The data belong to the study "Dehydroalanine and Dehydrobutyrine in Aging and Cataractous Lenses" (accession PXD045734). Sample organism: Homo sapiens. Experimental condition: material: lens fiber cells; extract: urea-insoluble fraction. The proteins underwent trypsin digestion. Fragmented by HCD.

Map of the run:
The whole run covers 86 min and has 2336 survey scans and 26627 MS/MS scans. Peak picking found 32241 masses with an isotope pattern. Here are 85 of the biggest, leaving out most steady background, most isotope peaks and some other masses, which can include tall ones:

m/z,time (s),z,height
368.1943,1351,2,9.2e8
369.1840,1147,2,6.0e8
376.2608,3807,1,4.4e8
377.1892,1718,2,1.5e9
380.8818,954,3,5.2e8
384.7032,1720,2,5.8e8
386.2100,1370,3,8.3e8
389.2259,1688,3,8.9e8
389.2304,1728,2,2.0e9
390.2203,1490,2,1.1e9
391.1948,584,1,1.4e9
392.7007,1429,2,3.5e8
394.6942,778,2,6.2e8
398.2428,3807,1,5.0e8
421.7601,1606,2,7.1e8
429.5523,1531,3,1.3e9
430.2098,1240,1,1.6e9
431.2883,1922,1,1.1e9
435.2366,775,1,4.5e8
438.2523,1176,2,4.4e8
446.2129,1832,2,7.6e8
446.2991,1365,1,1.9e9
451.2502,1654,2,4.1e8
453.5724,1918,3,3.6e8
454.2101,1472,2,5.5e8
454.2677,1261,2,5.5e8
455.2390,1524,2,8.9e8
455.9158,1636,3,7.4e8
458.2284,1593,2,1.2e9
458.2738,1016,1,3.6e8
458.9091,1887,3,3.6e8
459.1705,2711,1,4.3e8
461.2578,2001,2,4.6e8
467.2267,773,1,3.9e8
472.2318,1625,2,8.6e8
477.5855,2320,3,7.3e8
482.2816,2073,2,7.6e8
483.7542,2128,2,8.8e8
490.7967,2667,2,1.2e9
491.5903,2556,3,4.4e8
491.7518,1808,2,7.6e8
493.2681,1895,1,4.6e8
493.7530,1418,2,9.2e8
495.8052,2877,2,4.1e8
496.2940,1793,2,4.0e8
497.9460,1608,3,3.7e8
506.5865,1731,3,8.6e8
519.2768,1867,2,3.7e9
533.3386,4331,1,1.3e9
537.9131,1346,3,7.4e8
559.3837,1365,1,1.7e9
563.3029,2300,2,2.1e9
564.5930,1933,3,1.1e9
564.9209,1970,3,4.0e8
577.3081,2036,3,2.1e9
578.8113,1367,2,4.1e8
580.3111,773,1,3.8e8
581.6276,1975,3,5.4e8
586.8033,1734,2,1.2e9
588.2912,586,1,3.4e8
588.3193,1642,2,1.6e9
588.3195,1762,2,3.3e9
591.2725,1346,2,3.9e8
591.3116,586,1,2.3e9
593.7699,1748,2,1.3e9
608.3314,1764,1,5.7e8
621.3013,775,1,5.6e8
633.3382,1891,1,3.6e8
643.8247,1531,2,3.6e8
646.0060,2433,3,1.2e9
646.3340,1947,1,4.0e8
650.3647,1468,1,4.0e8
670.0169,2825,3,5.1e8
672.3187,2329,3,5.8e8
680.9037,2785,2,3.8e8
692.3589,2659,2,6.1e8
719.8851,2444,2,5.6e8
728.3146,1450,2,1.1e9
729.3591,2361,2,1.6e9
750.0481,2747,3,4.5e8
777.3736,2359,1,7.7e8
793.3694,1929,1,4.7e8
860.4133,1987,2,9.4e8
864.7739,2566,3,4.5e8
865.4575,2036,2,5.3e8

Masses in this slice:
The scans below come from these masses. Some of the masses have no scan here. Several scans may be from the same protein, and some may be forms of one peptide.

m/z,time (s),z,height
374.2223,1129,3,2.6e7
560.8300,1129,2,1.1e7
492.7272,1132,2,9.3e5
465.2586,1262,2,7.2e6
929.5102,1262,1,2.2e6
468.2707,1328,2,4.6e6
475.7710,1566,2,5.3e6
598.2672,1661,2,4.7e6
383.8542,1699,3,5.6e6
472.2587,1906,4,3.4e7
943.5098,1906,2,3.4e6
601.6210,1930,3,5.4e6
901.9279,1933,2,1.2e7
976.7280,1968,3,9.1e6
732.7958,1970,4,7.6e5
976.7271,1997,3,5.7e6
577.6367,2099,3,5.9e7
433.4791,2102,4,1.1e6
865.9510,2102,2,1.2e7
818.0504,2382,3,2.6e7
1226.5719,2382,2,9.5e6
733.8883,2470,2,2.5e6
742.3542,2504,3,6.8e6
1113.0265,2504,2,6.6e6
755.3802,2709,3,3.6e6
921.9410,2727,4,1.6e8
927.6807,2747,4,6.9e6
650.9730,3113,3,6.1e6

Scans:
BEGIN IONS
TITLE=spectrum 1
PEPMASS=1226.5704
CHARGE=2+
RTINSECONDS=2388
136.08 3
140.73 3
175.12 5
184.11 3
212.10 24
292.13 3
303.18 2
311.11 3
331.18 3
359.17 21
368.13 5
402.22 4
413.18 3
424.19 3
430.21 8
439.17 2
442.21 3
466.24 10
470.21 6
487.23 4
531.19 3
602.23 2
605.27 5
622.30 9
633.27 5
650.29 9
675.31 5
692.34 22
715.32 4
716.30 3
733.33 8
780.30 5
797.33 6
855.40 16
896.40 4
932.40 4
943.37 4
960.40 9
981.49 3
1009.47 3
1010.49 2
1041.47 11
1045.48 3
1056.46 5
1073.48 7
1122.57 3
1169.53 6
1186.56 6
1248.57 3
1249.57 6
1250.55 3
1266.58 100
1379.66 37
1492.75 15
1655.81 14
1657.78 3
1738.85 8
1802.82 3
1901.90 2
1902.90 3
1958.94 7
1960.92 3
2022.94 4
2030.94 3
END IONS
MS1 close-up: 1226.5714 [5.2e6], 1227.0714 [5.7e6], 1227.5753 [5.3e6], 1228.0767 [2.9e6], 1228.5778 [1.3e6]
Best candidate: PNFAGYM[+15.9949]YILPQGEYPEYQR (95%)
Protein: Gamma-crystallin S (CRYGS, P22914)
Matched peaks: Y immonium = 136.08, y1 = 175.12, a2 = 184.11, b2 = 212.10, internal YQ = 292.13, y2 = 303.18, internal YM[+15.9949] = 311.11, a3 = 331.18, b3 = 359.17, internal GYM[+15.9949] = 368.13, a4 = 402.22, b4-NH3 = 413.18, internal M[+15.9949]YI = 424.19, b4 = 430.21, internal AGYM[+15.9949] = 439.17, y3 = 466.24, b5-NH3 = 470.21, b5 = 487.23, internal GYM[+15.9949]Y = 531.19, a6 = 622.30, b6-NH3 = 633.27, b6 = 650.29, y5-NH3 = 675.31, y5 = 692.34, b7-CH4SO = 733.33, b7-NH3 = 780.30, b7 = 797.33, y6 = 855.40, b8-CH4SO = 896.40, a8 = 932.40, b8-NH3 = 943.37, b8 = 960.40, y8 = 1041.47, a9 = 1045.48, b9-NH3 = 1056.46, b9 = 1073.48, b10-CH4SO = 1122.57, y9 = 1169.53, b10 = 1186.56, y10-H2O = 1248.57, y10 = 1266.58, y11 = 1379.66, y12 = 1492.75, y13 = 1655.81, y14-CH4SO = 1738.85, y15-CH4SO = 1901.90, y15-CH4SO isotope = 1902.90, y16-CH4SO = 1958.94, y16 = 2022.94

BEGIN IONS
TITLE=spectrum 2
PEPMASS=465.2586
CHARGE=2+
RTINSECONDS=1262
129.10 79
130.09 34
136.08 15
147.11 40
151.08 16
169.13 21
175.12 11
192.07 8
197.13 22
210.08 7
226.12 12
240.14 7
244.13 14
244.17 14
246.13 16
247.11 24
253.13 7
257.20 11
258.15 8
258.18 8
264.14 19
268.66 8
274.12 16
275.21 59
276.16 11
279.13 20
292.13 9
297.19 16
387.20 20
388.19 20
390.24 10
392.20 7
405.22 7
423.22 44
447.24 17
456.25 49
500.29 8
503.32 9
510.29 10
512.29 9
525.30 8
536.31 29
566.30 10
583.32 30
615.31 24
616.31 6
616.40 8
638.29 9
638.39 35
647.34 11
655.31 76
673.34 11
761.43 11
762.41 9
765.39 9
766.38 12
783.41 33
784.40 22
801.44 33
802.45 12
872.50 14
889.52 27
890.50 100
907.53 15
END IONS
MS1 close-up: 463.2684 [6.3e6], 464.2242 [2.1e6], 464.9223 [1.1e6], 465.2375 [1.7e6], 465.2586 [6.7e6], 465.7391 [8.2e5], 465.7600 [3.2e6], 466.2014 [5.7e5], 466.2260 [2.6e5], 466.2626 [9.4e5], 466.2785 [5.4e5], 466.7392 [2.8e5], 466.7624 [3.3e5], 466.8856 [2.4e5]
Best candidate: QYLLDKK with a sodium ion in place of a proton (+21.982 Da); the site is not settled (90%)
Protein: Gamma-crystallin S (CRYGS, P22914)
Matched peaks: y1-H2O = 129.10, y1-NH3 = 130.09, Y immonium = 136.08, y1 = 147.11, y2-H2O = 257.20, y2-NH3 = 258.18, a2 = 264.14, b2-H2O = 274.12, y2 = 275.21, b2 = 292.13, b3-H2O = 387.20, b3-NH3 = 388.19, internal YLL = 390.24, b6++ = 392.20, b3 = 405.22, precursor-H2O++ = 456.25, b4-H2O = 500.29, y4 = 525.30, b5-NH3 = 638.29, y5 = 638.39, b5 = 655.31, b6-H2O = 765.39, b6-NH3 = 766.38, b6 = 783.41

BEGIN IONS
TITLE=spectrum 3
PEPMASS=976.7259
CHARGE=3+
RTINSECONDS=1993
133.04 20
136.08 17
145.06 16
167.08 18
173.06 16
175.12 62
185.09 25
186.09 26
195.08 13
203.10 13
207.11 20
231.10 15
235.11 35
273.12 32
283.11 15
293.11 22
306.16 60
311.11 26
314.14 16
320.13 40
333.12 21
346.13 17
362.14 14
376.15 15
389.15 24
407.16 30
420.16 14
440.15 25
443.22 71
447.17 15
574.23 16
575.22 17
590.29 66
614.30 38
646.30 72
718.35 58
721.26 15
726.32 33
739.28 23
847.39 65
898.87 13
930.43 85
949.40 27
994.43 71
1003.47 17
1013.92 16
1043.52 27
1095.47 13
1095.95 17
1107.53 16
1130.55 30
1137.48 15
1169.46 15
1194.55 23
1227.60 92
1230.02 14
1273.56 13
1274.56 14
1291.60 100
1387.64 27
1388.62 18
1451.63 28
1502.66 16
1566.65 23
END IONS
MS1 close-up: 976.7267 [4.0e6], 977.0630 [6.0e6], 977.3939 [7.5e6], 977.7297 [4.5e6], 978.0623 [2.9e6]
Best candidate: GDFSGQM[+15.9949]YETTEDC[+57.0215]PSIM[+15.9949]EQFHMR (99%)
Protein: Gamma-crystallin S (CRYGS, P22914)
Matched peaks: C(cam) immonium = 133.04, Y immonium = 136.08, a2 = 145.06, internal PS-H2O = 167.08, b2 = 173.06, y1 = 175.12, internal PS = 185.09, internal GQ = 186.09, internal TT = 203.10, internal FS-CO = 207.11, internal ET = 231.10, internal FS = 235.11, internal SGQ = 273.12, internal M[+15.9949]Y-CO = 283.11, internal YE = 293.11, y2 = 306.16, internal M[+15.9949]Y = 311.11, b3 = 320.13, internal GQM[+15.9949] = 333.12, internal TED = 346.13, b4-H2O = 389.15, b4 = 407.16, internal SGQM[+15.9949] = 420.16, internal M[+15.9949]YE = 440.15, y3 = 443.22, internal TTED = 447.17, b6-H2O = 574.23, b6-NH3 = 575.22, y4 = 590.29, y10-CH4SO++ = 614.30, y10++ = 646.30, y5 = 718.35, b7-H2O = 721.26, y11++ = 726.32, b7 = 739.28, y6 = 847.39, y14++ = 898.87, y7-CH4SO = 930.43, y15++ = 949.40, y7 = 994.43, y16++ = 1013.92, y9-CH4SO = 1130.55, y9 = 1194.55, y10-CH4SO = 1227.60, y10-NH3 = 1274.56, y10 = 1291.60, y11-CH4SO = 1387.64, y11 = 1451.63, y12-CH4SO = 1502.66, y12 = 1566.65

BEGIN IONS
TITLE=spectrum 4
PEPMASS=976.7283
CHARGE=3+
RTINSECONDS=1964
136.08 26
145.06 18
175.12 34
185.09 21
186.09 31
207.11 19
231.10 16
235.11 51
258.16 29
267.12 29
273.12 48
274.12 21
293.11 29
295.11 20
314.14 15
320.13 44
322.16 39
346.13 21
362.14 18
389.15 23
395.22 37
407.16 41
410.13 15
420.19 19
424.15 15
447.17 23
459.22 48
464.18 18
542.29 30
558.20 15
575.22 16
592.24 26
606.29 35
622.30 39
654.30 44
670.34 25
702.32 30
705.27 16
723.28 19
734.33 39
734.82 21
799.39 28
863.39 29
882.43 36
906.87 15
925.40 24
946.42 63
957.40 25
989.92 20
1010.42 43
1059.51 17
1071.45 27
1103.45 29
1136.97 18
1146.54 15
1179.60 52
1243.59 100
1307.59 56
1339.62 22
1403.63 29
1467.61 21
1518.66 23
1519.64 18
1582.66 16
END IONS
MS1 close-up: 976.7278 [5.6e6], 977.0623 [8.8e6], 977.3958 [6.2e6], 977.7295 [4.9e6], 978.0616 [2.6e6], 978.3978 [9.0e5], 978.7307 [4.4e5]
The same precursor as scan 3 and at about the same time. A modification may sit on another residue here, which would move the fragments between the two sites. Shared peaks include that scan's b3, b4 and y1.
Best candidate: GDFSGQMYETTEDC[+57.0215]PSIM[+15.9949]EQFHM[+15.9949]R (99%)
Protein: Gamma-crystallin S (CRYGS, P22914)
Matched peaks: Y immonium = 136.08, a2 = 145.06, y1 = 175.12, y2-CH4SO = 258.16, internal SGQ = 273.12, b3 = 320.13, y2 = 322.16, internal TED = 346.13, b4-H2O = 389.15, y3-CH4SO = 395.22, b4 = 407.16, internal FSGQ = 420.19, internal MYE = 424.15, internal TTED = 447.17, y3 = 459.22, b5 = 464.18, y4-CH4SO = 542.29, b6-NH3 = 575.22, b6 = 592.24, y4 = 606.29, y10-CH4SO++ = 622.30, y10++ = 654.30, y5-CH4SO = 670.34, internal PSIM[+15.9949]EQ = 702.32, b7-H2O = 705.27, b7 = 723.28, y5 = 734.33, y6-CH4SO = 799.39, y6 = 863.39, y14++ = 906.87, y15-CH4SO++ = 925.40, y7-CH4SO = 946.42, y15++ = 957.40, y7 = 1010.42, y8-CH4SO = 1059.51, y17-CH4SO++ = 1071.45, y17++ = 1103.45, y9-CH4SO = 1146.54, y10-CH4SO = 1243.59, y10 = 1307.59, y11-CH4SO = 1403.63, y11 = 1467.61, y12-CH4SO = 1518.66, y12 = 1582.66

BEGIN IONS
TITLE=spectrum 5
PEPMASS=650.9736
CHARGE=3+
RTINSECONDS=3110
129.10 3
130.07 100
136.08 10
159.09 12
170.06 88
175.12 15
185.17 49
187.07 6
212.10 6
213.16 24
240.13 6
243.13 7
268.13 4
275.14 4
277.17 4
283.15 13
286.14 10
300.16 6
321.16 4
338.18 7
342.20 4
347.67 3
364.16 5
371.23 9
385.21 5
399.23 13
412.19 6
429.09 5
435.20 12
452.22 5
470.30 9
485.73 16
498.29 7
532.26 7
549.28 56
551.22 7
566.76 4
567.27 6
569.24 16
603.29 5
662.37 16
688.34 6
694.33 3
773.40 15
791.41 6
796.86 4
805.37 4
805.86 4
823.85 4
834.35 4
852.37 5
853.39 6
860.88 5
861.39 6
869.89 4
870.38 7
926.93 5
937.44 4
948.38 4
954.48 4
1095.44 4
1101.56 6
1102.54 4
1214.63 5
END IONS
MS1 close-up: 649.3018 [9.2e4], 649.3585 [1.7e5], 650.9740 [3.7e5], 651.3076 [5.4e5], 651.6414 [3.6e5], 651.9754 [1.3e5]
Best candidate: unidentified

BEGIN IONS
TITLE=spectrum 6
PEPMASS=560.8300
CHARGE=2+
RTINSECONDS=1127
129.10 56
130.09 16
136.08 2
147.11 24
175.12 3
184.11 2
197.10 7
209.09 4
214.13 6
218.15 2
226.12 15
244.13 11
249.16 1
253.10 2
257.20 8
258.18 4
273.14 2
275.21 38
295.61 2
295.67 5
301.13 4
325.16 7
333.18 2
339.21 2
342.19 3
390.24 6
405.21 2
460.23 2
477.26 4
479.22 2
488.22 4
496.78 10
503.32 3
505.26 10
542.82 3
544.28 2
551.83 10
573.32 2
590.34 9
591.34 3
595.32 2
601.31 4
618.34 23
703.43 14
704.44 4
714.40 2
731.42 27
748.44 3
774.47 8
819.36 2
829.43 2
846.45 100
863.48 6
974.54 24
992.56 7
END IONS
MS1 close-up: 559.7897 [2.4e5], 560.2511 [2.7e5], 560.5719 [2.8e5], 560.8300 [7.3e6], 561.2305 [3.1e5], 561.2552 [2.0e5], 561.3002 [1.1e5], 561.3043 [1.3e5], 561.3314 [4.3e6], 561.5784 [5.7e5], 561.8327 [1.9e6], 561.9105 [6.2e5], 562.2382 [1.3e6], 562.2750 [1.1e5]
Compared with scan 2, the neutral mass is about 191.14 Da heavier. The peaks in common include scan 2's y1 and y2. Shifted by that mass: that scan's b5 to 846.45 (b7 here), b6 to 974.54 (b8 here).
Best candidate: GRQYLLDKK (99%)
Protein: Gamma-crystallin S (CRYGS, P22914)
Matched peaks: y1-H2O = 129.10, y1-NH3 = 130.09, Y immonium = 136.08, y1 = 147.11, b2-NH3 = 197.10, b2 = 214.13, internal DK = 244.13, y2-H2O = 257.20, y2-NH3 = 258.18, y2 = 275.21, b3-NH3 = 325.16, b3 = 342.19, y3 = 390.24, internal QYL = 405.21, a4 = 477.26, b4-NH3 = 488.22, y4 = 503.32, b4 = 505.26, precursor-H2O++ = 551.83, a5 = 590.34, b5-NH3 = 601.31, b5 = 618.34, a6 = 703.43, b6-NH3 = 714.40, b6 = 731.42, b7-NH3 = 829.43, b7 = 846.45, b8 = 974.54

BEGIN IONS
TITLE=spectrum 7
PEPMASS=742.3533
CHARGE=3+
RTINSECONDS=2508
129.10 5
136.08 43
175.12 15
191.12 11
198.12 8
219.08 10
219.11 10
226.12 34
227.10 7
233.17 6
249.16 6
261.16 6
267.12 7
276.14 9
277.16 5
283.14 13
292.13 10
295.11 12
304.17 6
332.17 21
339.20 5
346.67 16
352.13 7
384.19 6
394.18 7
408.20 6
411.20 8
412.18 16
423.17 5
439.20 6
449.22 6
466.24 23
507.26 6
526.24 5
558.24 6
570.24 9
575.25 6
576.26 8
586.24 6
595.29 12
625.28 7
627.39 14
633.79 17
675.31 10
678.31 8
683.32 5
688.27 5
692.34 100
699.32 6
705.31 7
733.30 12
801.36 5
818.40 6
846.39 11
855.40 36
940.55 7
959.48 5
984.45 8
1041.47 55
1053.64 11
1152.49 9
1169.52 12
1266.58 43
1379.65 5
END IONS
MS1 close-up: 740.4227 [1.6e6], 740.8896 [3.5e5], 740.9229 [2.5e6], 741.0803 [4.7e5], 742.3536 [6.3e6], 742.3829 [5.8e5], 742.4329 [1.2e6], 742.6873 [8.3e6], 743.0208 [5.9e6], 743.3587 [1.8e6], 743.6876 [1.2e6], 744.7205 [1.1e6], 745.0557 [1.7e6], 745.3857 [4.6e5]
Compared with scan 1, the neutral mass is about 227.09 Da lighter. The peaks in common include scan 1's y1, y3, y5, y6, y8, y9, y10 and y11. Moved by the same mass: that scan's b7 to 570.24 (b5 here), b8 to 733.30 (b6 here), b9 to 846.39 (b7 here), b10 to 959.48 (b8 here).
Best candidate: FAGYMYILPQGEYPEYQR (99%)
Protein: Gamma-crystallin S (CRYGS, P22914)
Matched peaks: Y immonium = 136.08, y1 = 175.12, a2 = 191.12, internal PQ-CO = 198.12, b2 = 219.11, internal PQ = 226.12, internal PE = 227.10, internal YI-CO = 249.16, internal YM-CO = 267.12, b3 = 276.14, internal YI = 277.16, internal PQG = 283.14, internal YQ = 292.13, internal YM = 295.11, internal LPQ = 339.20, y5++ = 346.67, internal GYM = 352.13, internal MYI = 408.20, a4 = 411.20, internal PQGE = 412.18, internal AGYM = 423.17, b4 = 439.20, y3-NH3 = 449.22, y3 = 466.24, b5 = 570.24, internal PQGEY = 575.25, y9-H2O++ = 576.26, y4 = 595.29, y10-NH3++ = 625.28, y10++ = 633.79, y5-NH3 = 675.31, y5 = 692.34, a6 = 705.31, b6 = 733.30, a7 = 818.40, b7 = 846.39, y6 = 855.40, b8 = 959.48, y7 = 984.45, y8 = 1041.47, y9 = 1169.52, y10 = 1266.58, y11 = 1379.65

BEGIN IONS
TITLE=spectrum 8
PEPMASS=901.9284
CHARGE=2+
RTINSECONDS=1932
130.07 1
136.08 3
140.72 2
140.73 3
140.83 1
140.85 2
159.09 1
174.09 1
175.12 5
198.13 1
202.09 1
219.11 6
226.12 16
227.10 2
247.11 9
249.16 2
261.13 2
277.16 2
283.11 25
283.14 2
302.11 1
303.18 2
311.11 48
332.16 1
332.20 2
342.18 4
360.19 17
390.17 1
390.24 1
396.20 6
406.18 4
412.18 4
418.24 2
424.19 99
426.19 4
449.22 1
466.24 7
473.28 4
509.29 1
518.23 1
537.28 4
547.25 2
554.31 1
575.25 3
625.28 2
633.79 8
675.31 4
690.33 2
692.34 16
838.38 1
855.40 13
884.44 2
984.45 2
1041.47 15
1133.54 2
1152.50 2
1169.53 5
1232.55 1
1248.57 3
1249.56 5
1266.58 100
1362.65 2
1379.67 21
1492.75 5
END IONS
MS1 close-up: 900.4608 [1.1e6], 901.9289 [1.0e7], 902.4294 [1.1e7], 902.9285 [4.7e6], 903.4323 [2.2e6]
Against scan 1, the neutral mass is about 649.28 Da lighter. Shared peaks include scan 1's y3, y5, y6, y8, y9, y10, y11 and y12. Moved by the same mass: scan 1's b8 to 311.11 (b2 here), b9 to 424.19 (b3 here), b10 to 537.28 (b4 here).
Best candidate: M[+15.9949]YILPQGEYPEYQR (99%)
Protein: Gamma-crystallin S (CRYGS, P22914)
Matched peaks: Y immonium = 136.08, y1 = 175.12, internal PQ-CO = 198.13, internal PQ = 226.12, internal PE = 227.10, b2-CH4SO = 247.11, internal YI-CO = 249.16, internal YI = 277.16, a2 = 283.11, internal PQG = 283.14, y2 = 303.18, b2 = 311.11, b3-CH4SO = 360.19, internal EYP = 390.17, internal YIL = 390.24, a3 = 396.20, b3-H2O = 406.18, internal PQGE = 412.18, b3 = 424.19, y3-NH3 = 449.22, y3 = 466.24, b4-CH4SO = 473.28, internal PEYQ = 518.23, b4 = 537.28, internal PQGEY = 575.25, y10-NH3++ = 625.28, y10++ = 633.79, y5-NH3 = 675.31, y11++ = 690.33, y5 = 692.34, y6-NH3 = 838.38, y6 = 855.40, y7 = 984.45, y8 = 1041.47, y9-NH3 = 1152.50, y9 = 1169.53, y10-H2O = 1248.57, y10-NH3 = 1249.56, y10 = 1266.58, y11-NH3 = 1362.65, y11 = 1379.67, y12 = 1492.75

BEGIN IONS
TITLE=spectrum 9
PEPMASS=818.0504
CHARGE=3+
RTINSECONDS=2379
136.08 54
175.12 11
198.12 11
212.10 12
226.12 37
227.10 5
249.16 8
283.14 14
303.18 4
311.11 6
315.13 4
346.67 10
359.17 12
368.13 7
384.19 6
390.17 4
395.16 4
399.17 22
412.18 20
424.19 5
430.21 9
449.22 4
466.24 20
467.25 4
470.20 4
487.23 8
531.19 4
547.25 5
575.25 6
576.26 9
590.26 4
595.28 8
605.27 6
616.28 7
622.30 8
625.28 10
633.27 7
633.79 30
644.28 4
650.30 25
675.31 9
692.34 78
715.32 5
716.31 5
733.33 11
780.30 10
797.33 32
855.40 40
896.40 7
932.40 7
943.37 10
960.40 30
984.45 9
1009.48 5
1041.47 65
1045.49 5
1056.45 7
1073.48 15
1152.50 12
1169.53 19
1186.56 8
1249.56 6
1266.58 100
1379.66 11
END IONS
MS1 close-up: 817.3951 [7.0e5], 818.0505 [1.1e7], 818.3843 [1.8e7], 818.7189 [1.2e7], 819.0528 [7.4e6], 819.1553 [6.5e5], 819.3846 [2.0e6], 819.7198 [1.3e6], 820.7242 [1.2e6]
Same neutral mass as scan 1, at another charge and at about the same time. Recurring here: that scan's y2, y3, y5, y6, y8, y9, y10 and y11.
Best candidate: PNFAGYM[+15.9949]YILPQGEYPEYQR (99%)
Protein: Gamma-crystallin S (CRYGS, P22914)
Matched peaks: Y immonium = 136.08, y1 = 175.12, internal PQ-CO = 198.12, b2 = 212.10, internal PQ = 226.12, internal PE = 227.10, internal PQG = 283.14, y2 = 303.18, internal YM[+15.9949] = 311.11, internal QGE = 315.13, y5++ = 346.67, b3 = 359.17, internal GYM[+15.9949] = 368.13, internal EYP = 390.17, internal PQGE = 412.18, internal M[+15.9949]YI = 424.19, b4 = 430.21, y3-NH3 = 449.22, y3 = 466.24, b5-NH3 = 470.20, b5 = 487.23, internal GYM[+15.9949]Y = 531.19, internal PQGEY = 575.25, y9-H2O++ = 576.26, y4 = 595.28, a6 = 622.30, y10-NH3++ = 625.28, b6-NH3 = 633.27, y10++ = 633.79, b6 = 650.30, y5-NH3 = 675.31, y5 = 692.34, b7-CH4SO = 733.33, b7-NH3 = 780.30, b7 = 797.33, y6 = 855.40, b8-CH4SO = 896.40, a8 = 932.40, b8-NH3 = 943.37, b8 = 960.40, y7 = 984.45, b9-CH4SO = 1009.48, y8 = 1041.47, a9 = 1045.49, b9-NH3 = 1056.45, b9 = 1073.48, y9-NH3 = 1152.50, y9 = 1169.53, b10 = 1186.56, y10-NH3 = 1249.56, y10 = 1266.58, y11 = 1379.66

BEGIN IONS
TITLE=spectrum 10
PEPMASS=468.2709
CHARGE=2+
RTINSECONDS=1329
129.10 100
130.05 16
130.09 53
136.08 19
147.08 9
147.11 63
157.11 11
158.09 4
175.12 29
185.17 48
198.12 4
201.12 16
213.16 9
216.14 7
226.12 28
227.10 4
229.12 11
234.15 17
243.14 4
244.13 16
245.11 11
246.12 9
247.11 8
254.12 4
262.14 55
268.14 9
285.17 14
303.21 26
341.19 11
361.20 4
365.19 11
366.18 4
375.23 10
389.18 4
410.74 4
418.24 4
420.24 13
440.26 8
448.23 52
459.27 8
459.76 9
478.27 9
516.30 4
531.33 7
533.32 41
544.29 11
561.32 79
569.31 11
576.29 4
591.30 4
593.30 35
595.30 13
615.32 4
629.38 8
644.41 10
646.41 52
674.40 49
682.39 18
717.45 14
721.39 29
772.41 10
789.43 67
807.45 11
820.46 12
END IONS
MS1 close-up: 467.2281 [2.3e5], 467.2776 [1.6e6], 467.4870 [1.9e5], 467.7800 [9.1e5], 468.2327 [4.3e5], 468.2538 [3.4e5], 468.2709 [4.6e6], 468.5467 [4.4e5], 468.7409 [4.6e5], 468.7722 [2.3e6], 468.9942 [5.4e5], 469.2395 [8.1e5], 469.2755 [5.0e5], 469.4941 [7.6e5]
Best candidate: RQYLLDK (98%)
Protein: Gamma-crystallin S (CRYGS, P22914)
Matched peaks: y1-H2O = 129.10, y1-NH3 = 130.09, Y immonium = 136.08, y1 = 147.11, internal LD-CO = 201.12, internal LD = 229.12, y2-H2O = 244.13, y2-NH3 = 245.11, y2 = 262.14, b2-NH3 = 268.14, b2 = 285.17, y3 = 375.23, a3 = 420.24, b3 = 448.23, precursor-H2O++ = 459.27, precursor-NH3++ = 459.76, a4 = 533.32, b4-NH3 = 544.29, b4 = 561.32, a5 = 646.41, b5 = 674.40, b6-NH3 = 772.41, b6 = 789.43

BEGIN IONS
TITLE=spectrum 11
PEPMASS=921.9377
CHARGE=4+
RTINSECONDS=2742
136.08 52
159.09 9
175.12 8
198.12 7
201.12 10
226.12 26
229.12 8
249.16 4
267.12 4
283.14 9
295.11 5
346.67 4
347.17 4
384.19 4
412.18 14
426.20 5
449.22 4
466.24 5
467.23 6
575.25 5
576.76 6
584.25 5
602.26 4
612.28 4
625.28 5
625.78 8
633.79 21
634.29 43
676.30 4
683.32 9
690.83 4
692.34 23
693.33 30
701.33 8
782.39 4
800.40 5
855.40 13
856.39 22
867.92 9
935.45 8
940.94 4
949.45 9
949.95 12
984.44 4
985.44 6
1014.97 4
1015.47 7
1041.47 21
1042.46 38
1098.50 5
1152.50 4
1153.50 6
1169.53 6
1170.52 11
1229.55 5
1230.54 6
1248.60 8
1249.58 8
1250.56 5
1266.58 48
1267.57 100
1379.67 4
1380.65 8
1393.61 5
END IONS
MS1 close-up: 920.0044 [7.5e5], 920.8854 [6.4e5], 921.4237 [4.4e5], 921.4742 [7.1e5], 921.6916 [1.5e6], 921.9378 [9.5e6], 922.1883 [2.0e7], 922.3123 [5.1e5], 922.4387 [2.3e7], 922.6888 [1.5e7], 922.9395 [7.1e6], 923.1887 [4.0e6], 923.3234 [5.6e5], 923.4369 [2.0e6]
Best candidate: VEGGTWAVYERPNFAGYMYILPQGEYPEYQ[+0.9840]R (85%)
Protein: Gamma-crystallin S (CRYGS, P22914)
Matched peaks: Y immonium = 136.08, W immonium = 159.09, y1 = 175.12, internal PQ-CO = 198.12, a2 = 201.12, internal PQ = 226.12, b2 = 229.12, internal YM-CO = 267.12, internal PQG = 283.14, internal YM = 295.11, y5++ = 347.17, internal PQGE = 412.18, b5-H2O = 426.20, y3-H2O = 449.22, y3 = 467.23, internal PQGEY = 575.25, y9-H2O++ = 576.76, b6-H2O = 612.28, y10-H2O++ = 625.28, y10-NH3++ = 625.78, y10++ = 634.29, y5-NH3 = 676.30, b7-H2O = 683.32, y11++ = 690.83, y5 = 693.33, b7 = 701.33, b8-H2O = 782.39, b8 = 800.40, y6 = 856.39, b16++ = 867.92, b17-NH3++ = 940.94, b17++ = 949.45, b17++ isotope = 949.95, y7 = 985.44, b18++ = 1014.97, b18++ isotope = 1015.47, y8 = 1042.46, y9-H2O = 1152.50, y9-NH3 = 1153.50, y9 = 1170.52, b11 = 1248.60, b22-NH3++ = 1249.58, y10-NH3 = 1250.56, y10 = 1267.57, y11 = 1380.65

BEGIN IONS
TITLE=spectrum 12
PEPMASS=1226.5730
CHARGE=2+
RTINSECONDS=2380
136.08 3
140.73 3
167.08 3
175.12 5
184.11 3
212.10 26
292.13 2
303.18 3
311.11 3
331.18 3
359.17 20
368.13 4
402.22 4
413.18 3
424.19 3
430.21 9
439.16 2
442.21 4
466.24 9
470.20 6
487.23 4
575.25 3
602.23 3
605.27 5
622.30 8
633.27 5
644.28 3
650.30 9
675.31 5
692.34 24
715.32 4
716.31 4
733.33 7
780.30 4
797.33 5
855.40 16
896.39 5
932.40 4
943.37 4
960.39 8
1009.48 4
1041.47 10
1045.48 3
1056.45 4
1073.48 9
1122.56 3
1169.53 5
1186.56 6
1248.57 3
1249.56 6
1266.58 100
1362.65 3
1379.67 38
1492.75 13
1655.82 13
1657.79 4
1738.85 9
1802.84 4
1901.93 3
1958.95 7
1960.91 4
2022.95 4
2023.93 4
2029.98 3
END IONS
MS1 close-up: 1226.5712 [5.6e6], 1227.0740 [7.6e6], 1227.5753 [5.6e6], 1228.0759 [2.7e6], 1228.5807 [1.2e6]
Same neutral mass as scan 9, at another charge and at about the same time. Shared peaks include scan 9's y2, y3, y5, y6, y8, y9, y10 and y11.
Best candidate: PNFAGYM[+15.9949]YILPQGEYPEYQR (95%)
Protein: Gamma-crystallin S (CRYGS, P22914)
Matched peaks: Y immonium = 136.08, y1 = 175.12, a2 = 184.11, b2 = 212.10, internal YQ = 292.13, y2 = 303.18, internal YM[+15.9949] = 311.11, a3 = 331.18, b3 = 359.17, internal GYM[+15.9949] = 368.13, a4 = 402.22, b4-NH3 = 413.18, internal M[+15.9949]YI = 424.19, b4 = 430.21, y3 = 466.24, b5-NH3 = 470.20, b5 = 487.23, internal PQGEY = 575.25, a6 = 622.30, b6-NH3 = 633.27, b6 = 650.30, y5-NH3 = 675.31, y5 = 692.34, b7-CH4SO = 733.33, b7-NH3 = 780.30, b7 = 797.33, y6 = 855.40, b8-CH4SO = 896.39, a8 = 932.40, b8-NH3 = 943.37, b8 = 960.39, b9-CH4SO = 1009.48, y8 = 1041.47, a9 = 1045.48, b9-NH3 = 1056.45, b9 = 1073.48, b10-CH4SO = 1122.56, y9 = 1169.53, b10 = 1186.56, y10-H2O = 1248.57, y10-NH3 = 1249.56, y10 = 1266.58, y11 = 1379.67, y12 = 1492.75, y13 = 1655.82, y14-CH4SO = 1738.85, y14 = 1802.84, y15-CH4SO = 1901.93, y17-CH4SO = 2029.98

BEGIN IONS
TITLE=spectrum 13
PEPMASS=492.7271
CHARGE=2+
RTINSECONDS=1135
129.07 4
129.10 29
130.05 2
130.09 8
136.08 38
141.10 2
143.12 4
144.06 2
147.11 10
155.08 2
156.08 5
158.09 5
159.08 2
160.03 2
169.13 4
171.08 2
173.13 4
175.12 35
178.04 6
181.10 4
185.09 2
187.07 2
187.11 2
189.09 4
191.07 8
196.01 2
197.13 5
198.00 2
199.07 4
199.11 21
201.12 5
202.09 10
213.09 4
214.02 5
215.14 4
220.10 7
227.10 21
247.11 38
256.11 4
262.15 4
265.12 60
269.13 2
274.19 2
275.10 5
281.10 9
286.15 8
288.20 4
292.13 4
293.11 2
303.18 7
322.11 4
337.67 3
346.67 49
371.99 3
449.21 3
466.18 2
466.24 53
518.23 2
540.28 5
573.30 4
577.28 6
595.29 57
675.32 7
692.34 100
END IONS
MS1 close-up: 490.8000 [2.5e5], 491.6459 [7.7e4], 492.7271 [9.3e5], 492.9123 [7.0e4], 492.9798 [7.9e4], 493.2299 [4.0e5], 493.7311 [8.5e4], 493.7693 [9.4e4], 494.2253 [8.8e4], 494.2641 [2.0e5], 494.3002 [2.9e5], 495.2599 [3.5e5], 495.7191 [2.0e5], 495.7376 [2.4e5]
Relative to scan 7, the neutral mass is about 1240.60 Da lighter. Recurring here: scan 7's y1, y3, y4, y5 and y5++.
Best candidate: EYPEYQR (99%)
Protein: Gamma-crystallin S (CRYGS, P22914)
Matched peaks: Y immonium = 136.08, y1-NH3 = 158.09, y1 = 175.12, internal PE-CO = 199.11, internal PE = 227.10, a2 = 265.12, b2-H2O = 275.10, y2-NH3 = 286.15, internal YQ = 292.13, b2 = 293.11, y2 = 303.18, y5-H2O++ = 337.67, y5++ = 346.67, y3-NH3 = 449.21, y3 = 466.24, internal PEYQ = 518.23, y4-H2O = 577.28, y4 = 595.29, y5-NH3 = 675.32, y5 = 692.34

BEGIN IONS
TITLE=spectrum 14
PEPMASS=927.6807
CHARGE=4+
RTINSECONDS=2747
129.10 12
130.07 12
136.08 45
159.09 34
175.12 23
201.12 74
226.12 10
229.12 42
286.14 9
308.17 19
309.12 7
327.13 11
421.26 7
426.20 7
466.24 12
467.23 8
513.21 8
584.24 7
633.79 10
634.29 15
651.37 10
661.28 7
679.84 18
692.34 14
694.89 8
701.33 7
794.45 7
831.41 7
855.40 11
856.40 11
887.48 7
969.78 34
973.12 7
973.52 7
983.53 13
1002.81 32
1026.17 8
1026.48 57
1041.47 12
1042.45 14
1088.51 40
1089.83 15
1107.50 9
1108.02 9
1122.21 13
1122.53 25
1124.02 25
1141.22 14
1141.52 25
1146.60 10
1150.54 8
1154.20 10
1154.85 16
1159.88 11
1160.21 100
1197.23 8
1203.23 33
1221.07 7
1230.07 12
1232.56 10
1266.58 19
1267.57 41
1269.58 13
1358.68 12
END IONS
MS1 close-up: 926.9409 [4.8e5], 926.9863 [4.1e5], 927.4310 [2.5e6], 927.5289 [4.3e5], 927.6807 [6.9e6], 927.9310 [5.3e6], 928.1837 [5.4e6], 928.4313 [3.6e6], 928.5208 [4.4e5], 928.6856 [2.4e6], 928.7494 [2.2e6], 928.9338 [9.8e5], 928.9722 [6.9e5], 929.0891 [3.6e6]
Best candidate: VEGGTWAVYERPNFAGYMYILPQGEYPEYQR and an aluminium ion in place of three protons (+23.958 Da), position not fixed by the fragments (40%)
Protein: Gamma-crystallin S (CRYGS, P22914), if the peptide is right
Matched peaks: Y immonium = 136.08, W immonium = 159.09, y1 = 175.12, a2 = 201.12, b2 = 229.12, b3 = 286.14, b5-H2O = 426.20, y3 = 466.24, y10++ = 633.79, y5 = 692.34, b7 = 701.33, y6 = 855.40, y28++++ = 856.40, y8 = 1041.47, y28+++ = 1141.52, y10 = 1266.58

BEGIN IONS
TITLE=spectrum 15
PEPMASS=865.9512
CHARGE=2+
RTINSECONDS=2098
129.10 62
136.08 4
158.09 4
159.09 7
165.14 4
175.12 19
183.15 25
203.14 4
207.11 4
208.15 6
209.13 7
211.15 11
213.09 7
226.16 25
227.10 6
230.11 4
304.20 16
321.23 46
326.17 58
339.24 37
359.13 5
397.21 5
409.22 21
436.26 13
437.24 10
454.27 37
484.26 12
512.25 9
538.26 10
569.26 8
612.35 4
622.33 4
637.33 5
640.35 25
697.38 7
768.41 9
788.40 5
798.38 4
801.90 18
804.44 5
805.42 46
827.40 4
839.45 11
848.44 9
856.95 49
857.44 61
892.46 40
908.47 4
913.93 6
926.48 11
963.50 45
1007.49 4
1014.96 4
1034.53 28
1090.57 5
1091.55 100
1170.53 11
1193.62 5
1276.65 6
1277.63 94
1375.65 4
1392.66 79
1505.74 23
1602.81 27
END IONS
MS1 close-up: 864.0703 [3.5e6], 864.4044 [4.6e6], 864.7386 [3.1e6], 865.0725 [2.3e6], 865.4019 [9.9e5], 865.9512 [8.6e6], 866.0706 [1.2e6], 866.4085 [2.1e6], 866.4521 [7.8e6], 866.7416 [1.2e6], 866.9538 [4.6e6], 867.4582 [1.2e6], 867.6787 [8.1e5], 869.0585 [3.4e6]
Best candidate: KPIDWGAASPAVQ[+0.9840]SFR (99%)
Protein: Gamma-crystallin S (CRYGS, P22914)
Matched peaks: y1-NH3 = 158.09, W immonium = 159.09, y1 = 175.12, internal PI-CO = 183.15, b2-H2O = 208.15, b2-NH3 = 209.13, internal PI = 211.15, b2 = 226.16, internal AAS = 230.11, b3-H2O = 321.23, internal PID = 326.17, b3 = 339.24, internal DWG = 359.13, internal PAVQ[+0.9840] = 397.21, y3 = 409.22, b4-H2O = 436.26, b4-NH3 = 437.24, b4 = 454.27, internal PIDW = 512.25, y4 = 538.26, b5-H2O = 622.33, y5 = 637.33, b5 = 640.35, b7 = 768.41, y7-NH3 = 788.40, y15++ = 801.90, y7 = 805.42, b8 = 839.45, precursor-H2O++ = 856.95, precursor-NH3++ = 857.44, y8 = 892.46, b9-H2O = 908.47, b9 = 926.48, y9 = 963.50, y10 = 1034.53, y11 = 1091.55, y12 = 1277.63, y13-NH3 = 1375.65, y13 = 1392.66, y14 = 1505.74, y15 = 1602.81

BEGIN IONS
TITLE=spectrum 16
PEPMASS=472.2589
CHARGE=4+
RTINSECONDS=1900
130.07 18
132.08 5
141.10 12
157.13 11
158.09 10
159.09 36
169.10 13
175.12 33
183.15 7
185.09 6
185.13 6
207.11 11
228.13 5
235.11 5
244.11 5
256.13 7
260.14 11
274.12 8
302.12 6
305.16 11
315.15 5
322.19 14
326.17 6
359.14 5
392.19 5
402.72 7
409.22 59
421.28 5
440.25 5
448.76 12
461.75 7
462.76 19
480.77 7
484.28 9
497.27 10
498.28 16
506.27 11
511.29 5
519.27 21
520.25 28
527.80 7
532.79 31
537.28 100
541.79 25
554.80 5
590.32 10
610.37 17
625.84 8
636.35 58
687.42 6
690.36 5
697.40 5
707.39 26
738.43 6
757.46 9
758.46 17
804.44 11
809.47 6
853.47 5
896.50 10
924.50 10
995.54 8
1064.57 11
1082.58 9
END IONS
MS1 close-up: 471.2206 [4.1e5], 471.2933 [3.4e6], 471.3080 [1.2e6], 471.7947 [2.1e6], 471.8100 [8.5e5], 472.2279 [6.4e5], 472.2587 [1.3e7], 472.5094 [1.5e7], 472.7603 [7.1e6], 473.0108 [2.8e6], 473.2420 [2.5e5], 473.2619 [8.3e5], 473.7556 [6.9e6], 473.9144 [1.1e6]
Best candidate: RKPIDWGAASPAVQSFR (99%)
Protein: Gamma-crystallin S (CRYGS, P22914)
Matched peaks: internal PA-CO = 141.10, y1-NH3 = 158.09, W immonium = 159.09, internal PA = 169.10, y1 = 175.12, internal SP = 185.09, internal SF-CO = 207.11, internal VQ = 228.13, internal SF = 235.11, internal WG = 244.11, internal ASP = 256.13, y4-H2O++ = 260.14, internal DW-CO = 274.12, internal DW = 302.12, y2-NH3 = 305.16, internal WGA = 315.15, y2 = 322.19, internal PID = 326.17, internal DWG = 359.14, y3-NH3 = 392.19, y7++ = 402.72, y3 = 409.22, b8++ = 462.76, b9++ = 498.28, y4-H2O = 519.27, y4-NH3 = 520.25, b10-H2O++ = 532.79, y4 = 537.28, b10++ = 541.79, b11++ = 590.32, b5 = 610.37, b12++ = 625.84, y5 = 636.35, y6-NH3 = 690.36, y6 = 707.39, y7 = 804.44, b7 = 853.47, b8 = 924.50, b9 = 995.54, b10-H2O = 1064.57, b10 = 1082.58

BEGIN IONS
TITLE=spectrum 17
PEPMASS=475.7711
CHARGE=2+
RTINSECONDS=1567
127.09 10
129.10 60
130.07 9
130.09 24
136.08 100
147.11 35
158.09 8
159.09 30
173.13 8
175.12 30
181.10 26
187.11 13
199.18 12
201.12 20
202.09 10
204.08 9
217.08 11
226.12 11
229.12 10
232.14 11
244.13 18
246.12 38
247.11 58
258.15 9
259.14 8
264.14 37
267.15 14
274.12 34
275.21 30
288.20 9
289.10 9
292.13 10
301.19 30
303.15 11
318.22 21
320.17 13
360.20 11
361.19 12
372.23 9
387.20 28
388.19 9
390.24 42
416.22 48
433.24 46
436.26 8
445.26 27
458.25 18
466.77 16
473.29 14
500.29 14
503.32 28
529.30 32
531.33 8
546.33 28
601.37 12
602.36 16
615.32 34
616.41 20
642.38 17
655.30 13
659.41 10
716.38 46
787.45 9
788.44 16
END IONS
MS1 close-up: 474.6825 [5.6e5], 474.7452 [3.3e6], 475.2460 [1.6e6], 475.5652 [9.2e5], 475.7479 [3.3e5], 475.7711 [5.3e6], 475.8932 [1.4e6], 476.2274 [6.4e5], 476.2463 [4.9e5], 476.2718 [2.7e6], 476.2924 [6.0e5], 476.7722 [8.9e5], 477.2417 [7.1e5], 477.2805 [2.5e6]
Relative to scan 2, the neutral mass is about 21.02 Da heavier. Recurring here: scan 2's b2 and y1. Moved by the same mass: scan 2's y4 to 546.33, y5 to 659.41.
Best candidate: QYLLDK[+43.0058]K (90%)
Protein: Gamma-crystallin S (CRYGS, P22914)
Matched peaks: y1-H2O = 129.10, y1-NH3 = 130.09, Y immonium = 136.08, y1 = 147.11, internal LD-CO = 201.12, internal LD = 229.12, a2 = 264.14, b2-H2O = 274.12, b2 = 292.13, y2-NH3 = 301.19, y2 = 318.22, b3-H2O = 387.20, b3-NH3 = 388.19, y3-NH3 = 416.22, y3 = 433.24, precursor-H2O++ = 466.77, b4-H2O = 500.29, y4-NH3 = 529.30, y4 = 546.33, b5-H2O = 615.32, y5-NH3 = 642.38, y5 = 659.41

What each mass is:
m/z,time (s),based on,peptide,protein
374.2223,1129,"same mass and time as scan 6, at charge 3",GRQYLLDKK,CRYGS
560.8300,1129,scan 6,GRQYLLDKK,CRYGS
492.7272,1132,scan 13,EYPEYQR,CRYGS
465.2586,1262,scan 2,"QYLLDKK plus a sodium ion in place of a proton (+21.982 Da), site not determined",CRYGS
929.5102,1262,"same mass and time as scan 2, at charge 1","QYLLDKK, carrying a sodium ion in place of a proton (+21.982 Da) at an undetermined site",CRYGS
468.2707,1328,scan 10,RQYLLDK,CRYGS
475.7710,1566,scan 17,QYLLDK[+43.0058]K,CRYGS
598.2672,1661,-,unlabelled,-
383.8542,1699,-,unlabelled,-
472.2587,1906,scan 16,RKPIDWGAASPAVQSFR,CRYGS
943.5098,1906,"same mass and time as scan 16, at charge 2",RKPIDWGAASPAVQSFR,CRYGS
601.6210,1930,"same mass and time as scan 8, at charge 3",M[+15.9949]YILPQGEYPEYQR,CRYGS
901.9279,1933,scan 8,M[+15.9949]YILPQGEYPEYQR,CRYGS
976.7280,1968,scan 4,GDFSGQMYETTEDC[+57.0215]PSIM[+15.9949]EQFHM[+15.9949]R,CRYGS
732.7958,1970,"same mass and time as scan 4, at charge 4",GDFSGQMYETTEDC[+57.0215]PSIM[+15.9949]EQFHM[+15.9949]R,CRYGS
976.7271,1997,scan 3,GDFSGQM[+15.9949]YETTEDC[+57.0215]PSIM[+15.9949]EQFHMR,CRYGS
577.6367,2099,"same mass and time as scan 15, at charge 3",KPIDWGAASPAVQ[+0.9840]SFR,CRYGS
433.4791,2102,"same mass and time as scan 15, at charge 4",KPIDWGAASPAVQ[+0.9840]SFR,CRYGS
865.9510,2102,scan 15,KPIDWGAASPAVQ[+0.9840]SFR,CRYGS
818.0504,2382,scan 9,PNFAGYM[+15.9949]YILPQGEYPEYQR,CRYGS
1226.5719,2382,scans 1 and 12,PNFAGYM[+15.9949]YILPQGEYPEYQR,CRYGS
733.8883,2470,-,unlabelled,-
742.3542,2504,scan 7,FAGYMYILPQGEYPEYQR,CRYGS
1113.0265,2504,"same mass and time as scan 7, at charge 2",FAGYMYILPQGEYPEYQR,CRYGS
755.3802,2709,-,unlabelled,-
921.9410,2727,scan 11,VEGGTWAVYERPNFAGYMYILPQGEYPEYQ[+0.9840]R,CRYGS
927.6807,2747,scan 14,VEGGTWAVYERPNFAGYMYILPQGEYPEYQR + an aluminium ion in place of three protons (+23.958 Da) (site open) (only a guess),"CRYGS, if the peptide is right"
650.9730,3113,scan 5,unlabelled,-

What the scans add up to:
- Scans 1, 2, 3, 4, 6, 7, 8, 9, 10, 11, 12, 13, 15, 16 and 17: 11 peptides of Gamma-crystallin S (CRYGS, P22914). These scans cover residues 42-72, 102-125, 147-155 and 158-174 of its 178 residues. Scan 14 may belong here too.